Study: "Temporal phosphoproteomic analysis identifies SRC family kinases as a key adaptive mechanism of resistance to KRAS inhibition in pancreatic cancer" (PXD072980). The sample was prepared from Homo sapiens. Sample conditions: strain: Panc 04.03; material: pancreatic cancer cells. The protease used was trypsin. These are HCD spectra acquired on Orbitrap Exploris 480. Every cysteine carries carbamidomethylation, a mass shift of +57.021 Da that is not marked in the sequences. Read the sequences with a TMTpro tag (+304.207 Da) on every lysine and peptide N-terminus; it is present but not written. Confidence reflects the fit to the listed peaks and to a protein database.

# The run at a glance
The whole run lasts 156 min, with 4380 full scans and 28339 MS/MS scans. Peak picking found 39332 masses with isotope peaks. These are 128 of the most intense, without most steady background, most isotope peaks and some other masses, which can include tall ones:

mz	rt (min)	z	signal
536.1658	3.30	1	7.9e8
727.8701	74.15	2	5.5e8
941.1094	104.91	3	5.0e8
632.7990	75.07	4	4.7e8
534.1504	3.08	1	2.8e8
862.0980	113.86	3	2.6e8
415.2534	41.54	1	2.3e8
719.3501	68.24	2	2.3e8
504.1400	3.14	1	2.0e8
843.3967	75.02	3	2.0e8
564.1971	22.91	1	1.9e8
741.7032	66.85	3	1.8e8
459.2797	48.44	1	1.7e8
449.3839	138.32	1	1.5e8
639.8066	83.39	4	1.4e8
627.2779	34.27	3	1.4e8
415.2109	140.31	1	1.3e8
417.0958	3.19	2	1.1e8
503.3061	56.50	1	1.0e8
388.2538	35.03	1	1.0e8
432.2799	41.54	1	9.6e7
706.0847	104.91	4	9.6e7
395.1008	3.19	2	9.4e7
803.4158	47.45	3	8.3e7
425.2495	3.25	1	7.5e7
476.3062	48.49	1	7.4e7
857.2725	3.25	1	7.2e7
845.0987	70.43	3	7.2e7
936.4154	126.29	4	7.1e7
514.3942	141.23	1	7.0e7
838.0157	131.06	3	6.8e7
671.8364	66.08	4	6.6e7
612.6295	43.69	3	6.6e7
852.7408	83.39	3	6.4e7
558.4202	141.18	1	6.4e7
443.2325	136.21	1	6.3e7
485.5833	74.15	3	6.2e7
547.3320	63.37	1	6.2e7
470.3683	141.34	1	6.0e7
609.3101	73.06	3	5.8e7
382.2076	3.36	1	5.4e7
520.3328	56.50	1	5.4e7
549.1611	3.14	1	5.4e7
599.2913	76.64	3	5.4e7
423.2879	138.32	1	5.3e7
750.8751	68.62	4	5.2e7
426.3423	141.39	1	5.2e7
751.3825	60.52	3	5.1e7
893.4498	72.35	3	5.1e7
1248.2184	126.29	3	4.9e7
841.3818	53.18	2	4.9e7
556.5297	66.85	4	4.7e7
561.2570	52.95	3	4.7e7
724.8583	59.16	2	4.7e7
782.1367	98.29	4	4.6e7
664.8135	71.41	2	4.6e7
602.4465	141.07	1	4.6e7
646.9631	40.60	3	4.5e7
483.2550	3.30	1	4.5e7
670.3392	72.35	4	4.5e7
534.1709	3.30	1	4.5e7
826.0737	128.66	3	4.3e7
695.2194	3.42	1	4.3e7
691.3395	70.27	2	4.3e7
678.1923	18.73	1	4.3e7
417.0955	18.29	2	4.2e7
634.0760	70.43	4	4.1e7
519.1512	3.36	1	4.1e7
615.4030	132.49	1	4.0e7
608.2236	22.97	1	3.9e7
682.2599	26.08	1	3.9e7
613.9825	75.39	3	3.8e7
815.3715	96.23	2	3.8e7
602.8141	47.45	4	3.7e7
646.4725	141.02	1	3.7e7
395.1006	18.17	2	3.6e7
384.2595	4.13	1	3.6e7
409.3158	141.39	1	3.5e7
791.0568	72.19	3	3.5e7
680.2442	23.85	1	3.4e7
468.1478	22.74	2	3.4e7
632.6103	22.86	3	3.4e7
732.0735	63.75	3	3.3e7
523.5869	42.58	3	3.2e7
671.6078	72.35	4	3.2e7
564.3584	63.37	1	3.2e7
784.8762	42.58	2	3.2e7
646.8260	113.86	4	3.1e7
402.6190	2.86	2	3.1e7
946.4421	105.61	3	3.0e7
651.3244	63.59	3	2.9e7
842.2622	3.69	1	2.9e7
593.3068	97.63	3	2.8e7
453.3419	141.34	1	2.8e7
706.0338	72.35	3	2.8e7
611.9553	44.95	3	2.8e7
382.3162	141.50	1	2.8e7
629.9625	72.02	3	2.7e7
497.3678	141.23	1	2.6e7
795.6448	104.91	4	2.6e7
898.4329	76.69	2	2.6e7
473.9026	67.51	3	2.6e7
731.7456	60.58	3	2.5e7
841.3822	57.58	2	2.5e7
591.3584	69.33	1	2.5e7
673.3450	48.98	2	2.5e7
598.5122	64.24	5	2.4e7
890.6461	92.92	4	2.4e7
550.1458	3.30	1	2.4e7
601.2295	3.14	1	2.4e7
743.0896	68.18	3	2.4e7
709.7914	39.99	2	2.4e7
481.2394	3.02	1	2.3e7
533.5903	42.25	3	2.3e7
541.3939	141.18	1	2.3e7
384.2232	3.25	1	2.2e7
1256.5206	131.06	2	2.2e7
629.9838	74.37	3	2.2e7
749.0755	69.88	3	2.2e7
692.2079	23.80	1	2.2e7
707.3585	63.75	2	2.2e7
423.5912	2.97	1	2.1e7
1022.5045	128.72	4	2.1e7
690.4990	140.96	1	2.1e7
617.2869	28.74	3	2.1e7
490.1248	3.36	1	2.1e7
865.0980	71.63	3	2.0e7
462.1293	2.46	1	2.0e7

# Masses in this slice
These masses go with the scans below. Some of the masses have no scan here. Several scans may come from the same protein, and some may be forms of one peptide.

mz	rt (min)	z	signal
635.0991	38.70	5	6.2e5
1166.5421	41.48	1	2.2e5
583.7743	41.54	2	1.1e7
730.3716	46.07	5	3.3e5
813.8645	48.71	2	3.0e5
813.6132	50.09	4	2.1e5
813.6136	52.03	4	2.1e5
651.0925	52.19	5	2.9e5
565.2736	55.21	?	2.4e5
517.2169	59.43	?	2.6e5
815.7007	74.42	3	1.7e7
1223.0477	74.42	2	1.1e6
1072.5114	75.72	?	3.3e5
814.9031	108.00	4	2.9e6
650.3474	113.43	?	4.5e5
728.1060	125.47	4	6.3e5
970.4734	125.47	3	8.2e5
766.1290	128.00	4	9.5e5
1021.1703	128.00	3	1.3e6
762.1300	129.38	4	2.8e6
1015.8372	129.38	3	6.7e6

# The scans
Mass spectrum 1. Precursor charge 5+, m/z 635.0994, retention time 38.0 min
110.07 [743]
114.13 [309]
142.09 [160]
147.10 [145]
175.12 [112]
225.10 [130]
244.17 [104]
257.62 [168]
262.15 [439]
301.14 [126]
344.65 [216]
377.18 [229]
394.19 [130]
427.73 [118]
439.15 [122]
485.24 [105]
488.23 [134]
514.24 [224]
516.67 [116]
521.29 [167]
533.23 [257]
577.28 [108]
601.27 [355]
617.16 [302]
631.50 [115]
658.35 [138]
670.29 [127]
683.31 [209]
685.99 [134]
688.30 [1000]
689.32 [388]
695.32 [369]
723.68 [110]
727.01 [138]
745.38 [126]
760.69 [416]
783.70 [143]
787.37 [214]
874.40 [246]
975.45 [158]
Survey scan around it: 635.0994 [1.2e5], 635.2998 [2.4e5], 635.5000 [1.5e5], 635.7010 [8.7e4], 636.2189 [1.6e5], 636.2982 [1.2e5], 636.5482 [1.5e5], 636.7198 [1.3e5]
Fragment matches:
110.07: H immonium
175.12: y1
225.10: int. HS
257.62: y4++
262.15: y2
301.14: y5++
344.65: y6++
377.18: y3
394.19: y7++
485.24: b6++
488.23: y9++
514.24: y4
521.29: b2
577.28: b8-H3PO4++
601.27: y5
631.50: precursor-H2O^5
658.35: b3
670.29: y6-H2O
688.30: y6
695.32: b15+++
745.38: b4
787.37: y7
874.40: y8
975.45: y9
Hits:
* SEHSHSTT(ph)LPRDYSTLTSVSSHDSR [very weak]
* SEHSHST(ph)TLPRDYSTLTSVSSHDSR [very weak]
* SEHSHSTTLPRDY(ph)STLTSVSSHDSR [very weak]
* SEHSHS(ph)TTLPRDYSTLTSVSSHDSR [very weak]
Protein: Integrin beta-4 (ITGB4, P16144)

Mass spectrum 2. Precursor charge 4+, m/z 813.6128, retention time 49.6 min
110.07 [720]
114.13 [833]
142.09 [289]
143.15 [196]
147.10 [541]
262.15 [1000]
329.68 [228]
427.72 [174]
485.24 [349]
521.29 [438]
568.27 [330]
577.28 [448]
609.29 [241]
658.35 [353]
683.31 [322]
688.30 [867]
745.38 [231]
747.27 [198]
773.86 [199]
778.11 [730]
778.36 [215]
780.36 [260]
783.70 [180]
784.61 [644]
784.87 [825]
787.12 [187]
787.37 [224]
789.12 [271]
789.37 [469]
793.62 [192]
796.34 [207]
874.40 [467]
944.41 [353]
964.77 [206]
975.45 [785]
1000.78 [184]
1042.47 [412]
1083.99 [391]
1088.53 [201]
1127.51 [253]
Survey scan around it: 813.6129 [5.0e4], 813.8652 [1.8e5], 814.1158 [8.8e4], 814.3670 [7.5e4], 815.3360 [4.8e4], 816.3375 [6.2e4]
Fragment matches:
110.07: H immonium
262.15: y2
329.68: b3++
485.24: b6++
521.29: b2
577.28: b8-H3PO4++
658.35: b3
688.30: y6
745.38: b4
787.37: y7
789.12: precursor-H3PO4++++
789.37: precursor-H3PO4++++ 13C
874.40: y8
944.41: y16++
975.45: y9
1042.47: y18-H3PO4++
1088.53: y10
Hits:
* SEHSHSTT(ph)LPRDY(ph)STLTSVSSHDSR [weak]
* SEHSHST(ph)TLPRDY(ph)STLTSVSSHDSR [very weak]
* SEHSHSTTLPRDY(ph)ST(ph)LTSVSSHDSR [very weak]
* SEHSHSTT(ph)LPRDYST(ph)LTSVSSHDSR [very weak]
Protein: Integrin beta-4 (ITGB4, P16144), if the peptide is right

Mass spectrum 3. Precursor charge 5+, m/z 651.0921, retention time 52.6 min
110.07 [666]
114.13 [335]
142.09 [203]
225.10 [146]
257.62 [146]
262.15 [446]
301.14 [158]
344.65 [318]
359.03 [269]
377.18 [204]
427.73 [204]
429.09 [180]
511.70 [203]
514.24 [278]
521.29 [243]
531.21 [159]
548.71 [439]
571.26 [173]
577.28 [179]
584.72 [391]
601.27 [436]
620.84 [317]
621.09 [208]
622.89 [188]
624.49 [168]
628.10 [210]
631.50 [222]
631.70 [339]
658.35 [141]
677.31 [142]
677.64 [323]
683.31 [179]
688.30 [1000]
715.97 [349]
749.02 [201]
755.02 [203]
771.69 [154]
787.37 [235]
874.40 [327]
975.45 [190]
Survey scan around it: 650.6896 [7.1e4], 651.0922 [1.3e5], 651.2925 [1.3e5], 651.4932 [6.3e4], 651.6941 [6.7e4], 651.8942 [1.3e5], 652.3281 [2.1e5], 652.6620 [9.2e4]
Fragment matches:
110.07: H immonium
225.10: int. HS
257.62: y4++
262.15: y2
301.14: y5++
344.65: y6++
377.18: y3
514.24: y4
521.29: b2
577.28: b8-H3PO4++
601.27: y5
631.50: precursor-H3PO4^5
631.70: precursor-H3PO4^5 13C
658.35: b3
688.30: y6
787.37: y7
874.40: y8
975.45: y9
Hits:
* SEHS(ph)HSTTLPRDY(ph)STLTSVSSHDSR [very weak]
* SEHSHSTT(ph)LPRDY(ph)STLTSVSSHDSR [very weak]
* SEHSHS(ph)TTLPRDY(ph)STLTSVSSHDSR [very weak]
* SEHSHST(ph)TLPRDY(ph)STLTSVSSHDSR [very weak]
Protein: Integrin beta-4 (ITGB4, P16144), if the peptide is right

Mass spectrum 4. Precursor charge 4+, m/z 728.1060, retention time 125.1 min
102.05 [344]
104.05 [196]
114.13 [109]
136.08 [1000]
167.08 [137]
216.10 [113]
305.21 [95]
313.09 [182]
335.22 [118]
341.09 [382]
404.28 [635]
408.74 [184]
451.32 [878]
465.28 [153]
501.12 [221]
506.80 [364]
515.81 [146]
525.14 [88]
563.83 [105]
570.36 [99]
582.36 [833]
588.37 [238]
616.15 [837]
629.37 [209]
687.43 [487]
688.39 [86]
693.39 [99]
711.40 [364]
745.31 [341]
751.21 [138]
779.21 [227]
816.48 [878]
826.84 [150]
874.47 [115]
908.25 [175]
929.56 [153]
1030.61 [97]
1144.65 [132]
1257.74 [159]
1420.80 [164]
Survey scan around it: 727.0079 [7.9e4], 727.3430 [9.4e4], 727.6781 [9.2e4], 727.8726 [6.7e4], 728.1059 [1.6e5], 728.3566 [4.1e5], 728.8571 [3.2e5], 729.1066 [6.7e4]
Fragment matches:
102.05: E immonium
104.05: M immonium
136.08: Y immonium
216.10: int. TN
305.21: tag ion
313.09: int. PY(ph)-CO
341.09: int. PY(ph)
404.28: b1
451.32: y1
501.12: int. PY(ph)C
570.36: b3-H2O
582.36: y2
588.37: b3
616.15: int. PY(ph)CD
687.43: b4
693.39: y3-H2O
711.40: y3
745.31: y8++
779.21: int. PY(ph)CDY
816.48: b5
826.84: y9++
874.47: y4
908.25: int. PY(ph)CDYE
929.56: b6
1030.61: b7
1144.65: b8
1257.74: b9
1420.80: b10
Hits:
* VPSVELTNLYPY(ph)CDYEMK [strong]
Protein: Integrin beta-4 (ITGB4, P16144)

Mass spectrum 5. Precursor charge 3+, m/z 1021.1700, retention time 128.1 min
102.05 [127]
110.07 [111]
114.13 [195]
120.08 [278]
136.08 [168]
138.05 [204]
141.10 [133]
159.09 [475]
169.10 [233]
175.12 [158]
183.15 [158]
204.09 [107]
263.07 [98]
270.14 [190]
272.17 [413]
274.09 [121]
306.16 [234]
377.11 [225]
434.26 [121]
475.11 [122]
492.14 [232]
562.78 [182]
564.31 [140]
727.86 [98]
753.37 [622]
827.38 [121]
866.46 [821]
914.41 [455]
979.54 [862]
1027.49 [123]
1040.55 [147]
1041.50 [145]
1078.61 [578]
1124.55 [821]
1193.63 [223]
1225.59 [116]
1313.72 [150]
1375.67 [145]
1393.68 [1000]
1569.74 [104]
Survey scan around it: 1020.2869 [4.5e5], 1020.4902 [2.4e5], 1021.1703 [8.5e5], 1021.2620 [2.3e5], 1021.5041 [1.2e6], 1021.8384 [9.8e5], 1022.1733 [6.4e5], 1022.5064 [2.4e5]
Fragment matches:
102.05: E immonium
120.08: F immonium
136.08: Y immonium
141.10: int. PA-CO
169.10: int. PA
175.12: y1
263.07: int. M(ox)D
270.14: int. PAT
272.17: y2
377.11: int. DNM(ox)
434.26: b1
492.14: int. DNM(ox)D
562.78: y9++
753.37: b4
827.38: y6
866.46: b5
914.41: y7
979.54: b6
1027.49: y8
1078.61: b7
1124.55: y9
1193.63: b8
1225.59: y10
1375.67: y12-H2O
1393.68: y12
1569.74: b11
Hits:
* EFGDLLVDNM(ox)DVPATPLSAY(ph)QIPR [very strong]
Protein: GRB2-associated-binding protein 2 (GAB2, Q9UQC2)

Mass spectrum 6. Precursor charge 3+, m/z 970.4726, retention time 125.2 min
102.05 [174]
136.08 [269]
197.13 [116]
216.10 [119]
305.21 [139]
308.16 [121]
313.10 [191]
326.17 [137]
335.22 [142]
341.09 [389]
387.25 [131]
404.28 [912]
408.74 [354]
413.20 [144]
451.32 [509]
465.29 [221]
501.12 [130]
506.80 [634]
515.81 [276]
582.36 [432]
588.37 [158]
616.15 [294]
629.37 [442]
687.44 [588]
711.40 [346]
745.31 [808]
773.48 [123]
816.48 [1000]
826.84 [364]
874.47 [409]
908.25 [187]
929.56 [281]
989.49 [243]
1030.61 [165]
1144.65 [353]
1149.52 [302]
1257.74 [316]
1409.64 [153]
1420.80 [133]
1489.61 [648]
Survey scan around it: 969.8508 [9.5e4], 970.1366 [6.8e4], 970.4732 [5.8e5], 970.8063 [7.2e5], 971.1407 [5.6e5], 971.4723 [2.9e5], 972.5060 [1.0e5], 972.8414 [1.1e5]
The same neutral mass as scan 4, in a different charge state and at about the same time. Shared peaks include scan 4's b9, b10, y1, y2, y3, y4, y8++ and y9++.
Fragment matches:
102.05: E immonium
136.08: Y immonium
216.10: int. TN
305.21: tag ion
313.10: int. PY(ph)-CO
341.09: int. PY(ph)
404.28: b1
413.20: int. PSVE
451.32: y1
501.12: int. PY(ph)C
582.36: y2
588.37: b3
616.15: int. PY(ph)CD
687.44: b4
711.40: y3
745.31: y8++
816.48: b5
826.84: y9++
874.47: y4
908.25: int. PY(ph)CDYE
929.56: b6
989.49: y5
1030.61: b7
1144.65: b8
1149.52: y6
1257.74: b9
1420.80: b10
1489.61: y8
Hits:
* VPSVELTNLYPY(ph)CDYEMK [very strong]
Protein: Integrin beta-4 (ITGB4, P16144)

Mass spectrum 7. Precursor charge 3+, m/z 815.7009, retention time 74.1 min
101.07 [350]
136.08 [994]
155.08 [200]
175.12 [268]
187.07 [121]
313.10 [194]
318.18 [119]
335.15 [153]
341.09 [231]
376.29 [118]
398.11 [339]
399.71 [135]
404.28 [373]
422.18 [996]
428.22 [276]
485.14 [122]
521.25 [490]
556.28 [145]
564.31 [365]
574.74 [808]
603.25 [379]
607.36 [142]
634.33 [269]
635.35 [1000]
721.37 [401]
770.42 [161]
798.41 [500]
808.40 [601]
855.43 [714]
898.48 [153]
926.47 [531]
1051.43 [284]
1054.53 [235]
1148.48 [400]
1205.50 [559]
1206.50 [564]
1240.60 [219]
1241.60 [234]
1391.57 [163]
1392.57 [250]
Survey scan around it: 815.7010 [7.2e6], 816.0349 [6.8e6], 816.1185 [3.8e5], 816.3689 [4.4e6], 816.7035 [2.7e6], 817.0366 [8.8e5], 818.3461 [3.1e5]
Fragment matches:
101.07: Q immonium
136.08: Y immonium
155.08: int. GP
175.12: y1
187.07: int. GE
313.10: int. PY(ph)-CO
335.15: y2
341.09: int. PY(ph)
376.29: a1
398.11: int. GPY(ph)
404.28: b1
422.18: y3
485.14: int. GPY(ph)S
521.25: y4
564.31: b2
574.74: y9++
603.25: y10++
607.36: a3
634.33: y5
635.35: b3
721.37: y6
770.42: a4
798.41: b4
808.40: y7
855.43: b5
898.48: a6
926.47: b6
1051.43: y8
1054.53: b7
1148.48: y9
1205.50: y10
1206.50: y10 13C
1240.60: b9
1241.60: b9 13C
1391.57: y12
1392.57: y12 13C
Hits:
* VCAYGAQGEGPY(ph)SSLVSCR [very strong]
Protein: Integrin beta-4 (ITGB4, P16144)

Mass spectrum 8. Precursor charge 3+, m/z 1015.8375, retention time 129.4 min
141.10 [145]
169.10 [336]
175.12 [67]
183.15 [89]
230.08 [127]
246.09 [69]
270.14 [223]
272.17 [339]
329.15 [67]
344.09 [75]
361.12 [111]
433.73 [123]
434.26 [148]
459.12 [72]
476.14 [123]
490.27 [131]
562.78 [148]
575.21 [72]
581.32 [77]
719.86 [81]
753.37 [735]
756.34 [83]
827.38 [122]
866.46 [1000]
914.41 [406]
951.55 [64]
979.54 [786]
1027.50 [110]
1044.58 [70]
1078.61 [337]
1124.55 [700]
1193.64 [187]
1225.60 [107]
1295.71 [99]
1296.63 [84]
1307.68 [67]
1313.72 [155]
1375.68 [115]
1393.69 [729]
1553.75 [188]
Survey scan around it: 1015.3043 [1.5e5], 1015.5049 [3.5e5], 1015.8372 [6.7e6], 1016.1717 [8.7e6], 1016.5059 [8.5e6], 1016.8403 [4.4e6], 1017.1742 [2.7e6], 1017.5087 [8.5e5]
Relative to scan 5, this peptide measures about 16.00 Da lighter. The peaks in common include that scan's y2, y6, y7, y8, y9, y9++, y10 and y12. Shifted by that mass: that scan's b11 to 1553.75.
Fragment matches:
141.10: int. PA-CO
169.10: int. PA
175.12: y1
230.08: int. DN
246.09: int. NM
270.14: int. PAT
272.17: y2
329.15: int. VDN
361.12: int. DNM
434.26: b1
476.14: int. DNMD
562.78: y9++
581.32: b2
753.37: b4
756.34: y5
827.38: y6
866.46: b5
914.41: y7
951.55: a6
979.54: b6
1027.50: y8
1078.61: b7
1124.55: y9
1193.64: b8
1225.60: y10
1296.63: y11
1307.68: b9
1375.68: y12-H2O
1393.69: y12
1553.75: b11
Hits:
* EFGDLLVDNMDVPATPLSAY(ph)QIPR [very strong]
Protein: GRB2-associated-binding protein 2 (GAB2, Q9UQC2)

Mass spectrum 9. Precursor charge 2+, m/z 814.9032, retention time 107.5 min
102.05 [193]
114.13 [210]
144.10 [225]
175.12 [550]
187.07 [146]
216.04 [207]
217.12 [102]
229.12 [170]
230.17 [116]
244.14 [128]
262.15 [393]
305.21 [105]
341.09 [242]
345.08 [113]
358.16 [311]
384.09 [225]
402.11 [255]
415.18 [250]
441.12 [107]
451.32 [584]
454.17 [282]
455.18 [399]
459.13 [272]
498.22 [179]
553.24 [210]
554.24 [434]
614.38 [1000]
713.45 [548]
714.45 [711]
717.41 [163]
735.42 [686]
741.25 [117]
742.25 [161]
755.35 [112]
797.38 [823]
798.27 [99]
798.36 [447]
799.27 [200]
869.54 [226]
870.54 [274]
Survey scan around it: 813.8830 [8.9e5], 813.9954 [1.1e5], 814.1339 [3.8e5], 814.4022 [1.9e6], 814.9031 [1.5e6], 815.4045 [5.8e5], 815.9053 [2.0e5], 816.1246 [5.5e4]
Fragment matches: no assignments
Hits: not identified

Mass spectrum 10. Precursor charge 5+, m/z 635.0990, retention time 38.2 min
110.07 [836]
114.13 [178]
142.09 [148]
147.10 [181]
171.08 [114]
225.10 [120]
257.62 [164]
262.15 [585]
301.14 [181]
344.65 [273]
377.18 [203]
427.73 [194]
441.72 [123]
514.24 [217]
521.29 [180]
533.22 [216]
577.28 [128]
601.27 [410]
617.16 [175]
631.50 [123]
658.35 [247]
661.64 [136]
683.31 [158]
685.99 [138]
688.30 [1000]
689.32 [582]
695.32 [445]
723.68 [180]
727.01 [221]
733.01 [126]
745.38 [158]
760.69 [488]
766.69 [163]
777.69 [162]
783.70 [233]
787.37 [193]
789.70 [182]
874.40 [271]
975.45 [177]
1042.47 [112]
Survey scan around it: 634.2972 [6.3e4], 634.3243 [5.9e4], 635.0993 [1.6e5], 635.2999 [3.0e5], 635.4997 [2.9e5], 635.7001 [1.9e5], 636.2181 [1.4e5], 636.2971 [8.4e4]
Fragment matches:
110.07: H immonium
225.10: int. HS
257.62: y4++
262.15: y2
301.14: y5++
344.65: y6++
377.18: y3
441.72: b5++
514.24: y4
521.29: b2
577.28: b8-H2O++
601.27: y5
631.50: precursor-H2O^5
658.35: b3
661.64: b14+++
688.30: y6
695.32: b15+++
733.01: b16+++
745.38: b4
766.69: b17+++
787.37: y7
874.40: y8
975.45: y9
1042.47: b15++
Hits:
* SEHSHSTTLPRDY(ph)STLTSVSSHDSR [very weak]
* SEHSHSTT(ph)LPRDYSTLTSVSSHDSR [very weak]
* SEHSHS(ph)TTLPRDYSTLTSVSSHDSR [very weak]
* SEHSHST(ph)TLPRDYSTLTSVSSHDSR [very weak]
Protein: Integrin beta-4 (ITGB4, P16144)

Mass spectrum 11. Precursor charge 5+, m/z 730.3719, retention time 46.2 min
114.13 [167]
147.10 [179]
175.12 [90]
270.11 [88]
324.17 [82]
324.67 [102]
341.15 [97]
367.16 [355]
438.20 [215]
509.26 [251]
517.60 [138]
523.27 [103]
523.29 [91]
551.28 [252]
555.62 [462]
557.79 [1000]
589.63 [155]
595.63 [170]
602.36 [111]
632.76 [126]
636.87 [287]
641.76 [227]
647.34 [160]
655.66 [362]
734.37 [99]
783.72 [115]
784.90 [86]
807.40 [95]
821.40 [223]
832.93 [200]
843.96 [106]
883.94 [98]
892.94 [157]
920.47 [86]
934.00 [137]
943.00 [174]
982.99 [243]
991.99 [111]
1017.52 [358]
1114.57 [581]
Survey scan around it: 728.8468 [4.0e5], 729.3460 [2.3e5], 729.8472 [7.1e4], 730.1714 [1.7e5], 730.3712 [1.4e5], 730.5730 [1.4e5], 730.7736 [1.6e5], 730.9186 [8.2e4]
Fragment matches:
175.12: y1
270.11: int. PGD
324.17: y5++
324.67: y5++ 13C
341.15: int. PGDA
367.16: int. PPGD
438.20: int. PPGDA
509.26: y9++
523.27: y15+++
551.28: int. PPGDAL
555.62: y16+++
557.79: y10++
595.63: b10+++
602.36: b5++
636.87: b6-H3PO4++
647.34: y5
734.37: y6
783.72: b16+++
784.90: b8++
807.40: b17+++
821.40: y7
832.93: y16++
843.96: b10-H3PO4++
883.94: b10-H2O++
892.94: b10++
920.47: y8
943.00: b12-H3PO4++
982.99: b12-H2O++
991.99: b12++
1017.52: y9
1114.57: y10
Hits:
* NSQKHS(ph)PTSEPTPPGDALPPVSSPHTHR via the M+1 peak [strong]
* NS(ph)QKHSPTSEPTPPGDALPPVSSPHTHR via the M+1 peak [very weak]
Protein: Epidermal growth factor receptor kinase substrate 8-like protein 2 (EPS8L2, Q9H6S3)

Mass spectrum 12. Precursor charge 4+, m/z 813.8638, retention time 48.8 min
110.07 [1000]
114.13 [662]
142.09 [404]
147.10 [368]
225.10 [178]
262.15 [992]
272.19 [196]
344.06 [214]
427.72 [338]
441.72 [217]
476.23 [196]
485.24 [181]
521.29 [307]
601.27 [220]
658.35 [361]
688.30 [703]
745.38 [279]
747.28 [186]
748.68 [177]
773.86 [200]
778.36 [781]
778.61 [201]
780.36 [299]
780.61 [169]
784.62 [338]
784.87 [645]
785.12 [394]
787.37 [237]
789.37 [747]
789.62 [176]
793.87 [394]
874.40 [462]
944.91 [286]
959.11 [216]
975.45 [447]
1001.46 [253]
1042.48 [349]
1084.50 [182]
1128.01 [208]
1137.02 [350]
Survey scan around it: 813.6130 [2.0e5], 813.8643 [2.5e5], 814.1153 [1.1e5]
Fragment matches:
110.07: H immonium
225.10: int. HS
262.15: y2
441.72: b5++
476.23: b6-H2O++
485.24: b6++
521.29: b2
601.27: y5
658.35: b3
688.30: y6
745.38: b4
787.37: y7
874.40: y8
975.45: y9
1042.48: y18-H3PO4++
Hits:
* SEHSHSTT(ph)LPRDY(ph)STLTSVSSHDSR via the M+1 peak [very weak]
* SEHSHSTTLPRDY(ph)S(ph)TLTSVSSHDSR via the M+1 peak [very weak]
* SEHSHSTTLPRDY(ph)ST(ph)LTSVSSHDSR via the M+1 peak [very weak]
* SEHSHST(ph)TLPRDY(ph)STLTSVSSHDSR via the M+1 peak [very weak]
Protein: Integrin beta-4 (ITGB4, P16144), if the peptide is right

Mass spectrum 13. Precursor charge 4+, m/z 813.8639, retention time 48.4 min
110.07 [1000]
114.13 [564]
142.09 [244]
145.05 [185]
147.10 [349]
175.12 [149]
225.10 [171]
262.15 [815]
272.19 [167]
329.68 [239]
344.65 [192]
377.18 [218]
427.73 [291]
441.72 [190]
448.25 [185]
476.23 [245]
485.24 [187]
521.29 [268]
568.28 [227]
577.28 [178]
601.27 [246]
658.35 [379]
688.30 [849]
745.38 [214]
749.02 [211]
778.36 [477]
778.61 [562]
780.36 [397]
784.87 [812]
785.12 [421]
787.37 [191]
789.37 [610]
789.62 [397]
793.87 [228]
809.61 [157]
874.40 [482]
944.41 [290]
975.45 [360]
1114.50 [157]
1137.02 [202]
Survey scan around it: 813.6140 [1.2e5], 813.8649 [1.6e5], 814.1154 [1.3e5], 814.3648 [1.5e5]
Fragment matches:
110.07: H immonium
175.12: y1
225.10: int. HS
262.15: y2
329.68: b3++
344.65: y6++
377.18: y3
441.72: b5++
476.23: b6-H2O++
485.24: b6++
521.29: b2
577.28: b8-H3PO4++
601.27: y5
658.35: b3
688.30: y6
745.38: b4
787.37: y7
874.40: y8
944.41: y16++
975.45: y9
Hits:
* SEHSHSTT(ph)LPRDY(ph)STLTSVSSHDSR via the M+1 peak [very weak]
* SEHSHST(ph)TLPRDY(ph)STLTSVSSHDSR via the M+1 peak [very weak]
* SEHSHS(ph)TTLPRDY(ph)STLTSVSSHDSR via the M+1 peak [very weak]
Protein: Integrin beta-4 (ITGB4, P16144)

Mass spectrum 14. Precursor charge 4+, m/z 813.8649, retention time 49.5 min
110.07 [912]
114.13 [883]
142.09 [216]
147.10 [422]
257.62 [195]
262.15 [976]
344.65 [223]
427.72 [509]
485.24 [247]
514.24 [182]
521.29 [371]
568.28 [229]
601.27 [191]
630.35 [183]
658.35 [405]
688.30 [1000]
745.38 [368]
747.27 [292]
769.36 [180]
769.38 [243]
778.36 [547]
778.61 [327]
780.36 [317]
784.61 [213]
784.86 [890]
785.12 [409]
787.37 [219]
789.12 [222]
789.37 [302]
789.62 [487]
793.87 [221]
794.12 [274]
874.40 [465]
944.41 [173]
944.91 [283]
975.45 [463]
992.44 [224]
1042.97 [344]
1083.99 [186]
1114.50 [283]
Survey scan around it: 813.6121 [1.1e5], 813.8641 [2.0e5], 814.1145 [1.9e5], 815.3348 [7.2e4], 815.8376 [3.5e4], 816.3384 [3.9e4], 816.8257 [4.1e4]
Fragment matches:
110.07: H immonium
257.62: y4++
262.15: y2
344.65: y6++
485.24: b6++
514.24: y4
521.29: b2
601.27: y5
630.35: a3
658.35: b3
688.30: y6
745.38: b4
769.36: y7-H2O
787.37: y7
789.12: precursor-H3PO4++++
789.37: precursor-H3PO4++++ 13C
789.62: precursor-H3PO4++++ 13C2
874.40: y8
944.41: y16++
944.91: y16++ 13C
975.45: y9
992.44: y17-NH3++
1042.97: y18-NH3++
Hits:
* SEHSHST(ph)TLPRDY(ph)STLTSVSSHDSR via the M+1 peak [very weak]
* SEHSHSTT(ph)LPRDY(ph)STLTSVSSHDSR via the M+1 peak [very weak]
* SEHSHS(ph)TTLPRDY(ph)STLTSVSSHDSR via the M+1 peak [very weak]
* SEHSHSTTLPRDY(ph)S(ph)TLTSVSSHDSR via the M+1 peak [very weak]
Protein: Integrin beta-4 (ITGB4, P16144), if the peptide is right

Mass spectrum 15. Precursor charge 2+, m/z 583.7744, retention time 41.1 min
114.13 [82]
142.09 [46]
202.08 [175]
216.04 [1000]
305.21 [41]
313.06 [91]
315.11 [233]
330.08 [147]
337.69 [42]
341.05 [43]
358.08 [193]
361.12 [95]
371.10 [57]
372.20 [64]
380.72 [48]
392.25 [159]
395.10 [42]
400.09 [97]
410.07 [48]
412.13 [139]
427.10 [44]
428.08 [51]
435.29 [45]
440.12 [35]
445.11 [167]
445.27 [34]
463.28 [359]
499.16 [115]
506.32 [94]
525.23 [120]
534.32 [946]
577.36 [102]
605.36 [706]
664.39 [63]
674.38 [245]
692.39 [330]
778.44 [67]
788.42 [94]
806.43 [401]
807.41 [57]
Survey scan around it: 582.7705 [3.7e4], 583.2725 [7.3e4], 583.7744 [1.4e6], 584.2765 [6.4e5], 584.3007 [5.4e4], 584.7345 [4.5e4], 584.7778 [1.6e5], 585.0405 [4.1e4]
Fragment matches:
202.08: int. SN
216.04: Y(ph) immonium
305.21: tag ion
330.08: int. NY(ph)-CO
358.08: int. NY(ph)
361.12: y2
392.25: b1
427.10: int. SNY(ph)-H2O
435.29: a2
445.11: int. SNY(ph)
445.27: b2-H2O
463.28: b2
506.32: a3
534.32: b3
577.36: a4
605.36: b4
664.39: a5
674.38: b5-H2O
692.39: b5
778.44: a6
788.42: b6-H2O
806.43: b6
Hits:
* SAAASNY(ph)V [very strong]
Protein: Claudin-4 (CLDN4, O14493)

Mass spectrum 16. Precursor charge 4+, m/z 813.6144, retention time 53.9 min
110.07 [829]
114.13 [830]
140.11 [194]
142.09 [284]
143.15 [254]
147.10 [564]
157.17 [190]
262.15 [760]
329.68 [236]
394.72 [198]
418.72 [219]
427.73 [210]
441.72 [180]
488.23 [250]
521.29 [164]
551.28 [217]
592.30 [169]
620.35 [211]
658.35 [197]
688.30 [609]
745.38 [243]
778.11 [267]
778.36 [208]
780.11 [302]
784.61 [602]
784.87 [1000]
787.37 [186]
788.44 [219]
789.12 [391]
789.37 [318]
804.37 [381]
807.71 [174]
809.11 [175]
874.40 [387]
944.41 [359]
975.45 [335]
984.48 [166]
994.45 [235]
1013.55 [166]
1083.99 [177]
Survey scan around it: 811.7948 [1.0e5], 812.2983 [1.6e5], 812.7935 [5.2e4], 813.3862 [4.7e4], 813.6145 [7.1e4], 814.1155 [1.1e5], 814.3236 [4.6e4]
Fragment matches:
110.07: H immonium
262.15: y2
329.68: b3++
441.72: b5++
488.23: y9++
521.29: b2
658.35: b3
688.30: y6
745.38: b4
787.37: y7
789.12: precursor-H3PO4++++
789.37: precursor-H3PO4++++ 13C
809.11: precursor-H2O++++
874.40: y8
944.41: y16++
975.45: y9
Hits:
* SEHSHS(ph)TTLPRDY(ph)STLTSVSSHDSR [very weak]
* SEHSHST(ph)TLPRDY(ph)STLTSVSSHDSR [very weak]
* SEHSHSTT(ph)LPRDY(ph)STLTSVSSHDSR [very weak]
* SEHSHSTTLPRDY(ph)ST(ph)LTSVSSHDSR [very weak]
Protein: Integrin beta-4 (ITGB4, P16144), if the peptide is right

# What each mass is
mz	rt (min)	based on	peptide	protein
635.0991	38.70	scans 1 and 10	SEHSHSTTLPRDY(ph)STLTSVSSHDSR (site uncertain)	ITGB4
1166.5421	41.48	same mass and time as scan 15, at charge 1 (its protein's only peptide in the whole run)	SAAASNY(ph)V	CLDN4 (rests on one peptide)
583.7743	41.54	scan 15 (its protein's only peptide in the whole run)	SAAASNY(ph)V	CLDN4 (rests on one peptide)
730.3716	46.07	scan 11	NSQKHS(ph)PTSEPTPPGDALPPVSSPHTHR via the M+1 peak (site uncertain)	EPS8L2
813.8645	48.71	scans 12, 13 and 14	SEHSHST(ph)TLPRDY(ph)STLTSVSSHDSR via the M+1 peak (only a guess)	ITGB4, if the peptide is right
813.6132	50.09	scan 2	SEHSHSTT(ph)LPRDY(ph)STLTSVSSHDSR (uncertain)	ITGB4, if the peptide is right
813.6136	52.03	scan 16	SEHSHS(ph)TTLPRDY(ph)STLTSVSSHDSR (only a guess)	ITGB4, if the peptide is right
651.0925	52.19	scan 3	SEHS(ph)HSTTLPRDY(ph)STLTSVSSHDSR (only a guess)	ITGB4, if the peptide is right
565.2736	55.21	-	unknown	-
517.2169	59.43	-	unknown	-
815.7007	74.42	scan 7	VCAYGAQGEGPY(ph)SSLVSCR	ITGB4
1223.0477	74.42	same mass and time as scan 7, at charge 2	VCAYGAQGEGPY(ph)SSLVSCR	ITGB4
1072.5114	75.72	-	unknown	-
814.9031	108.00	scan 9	unknown	-
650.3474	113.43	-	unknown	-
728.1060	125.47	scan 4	VPSVELTNLYPY(ph)CDYEMK	ITGB4
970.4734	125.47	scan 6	VPSVELTNLYPY(ph)CDYEMK	ITGB4
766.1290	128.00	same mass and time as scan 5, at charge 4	EFGDLLVDNM(ox)DVPATPLSAY(ph)QIPR	GAB2
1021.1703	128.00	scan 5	EFGDLLVDNM(ox)DVPATPLSAY(ph)QIPR	GAB2
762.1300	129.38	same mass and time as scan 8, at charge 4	EFGDLLVDNMDVPATPLSAY(ph)QIPR	GAB2
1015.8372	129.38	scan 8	EFGDLLVDNMDVPATPLSAY(ph)QIPR	GAB2

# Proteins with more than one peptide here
- Scans 1, 4, 6, 7, 10 and 13: 3 peptides of Integrin beta-4 (ITGB4, P16144). These scans cover residues 1178-1214 and 1498-1522 of its 1822 residues. Scans 2, 3, 12, 14 and 16 may belong here too.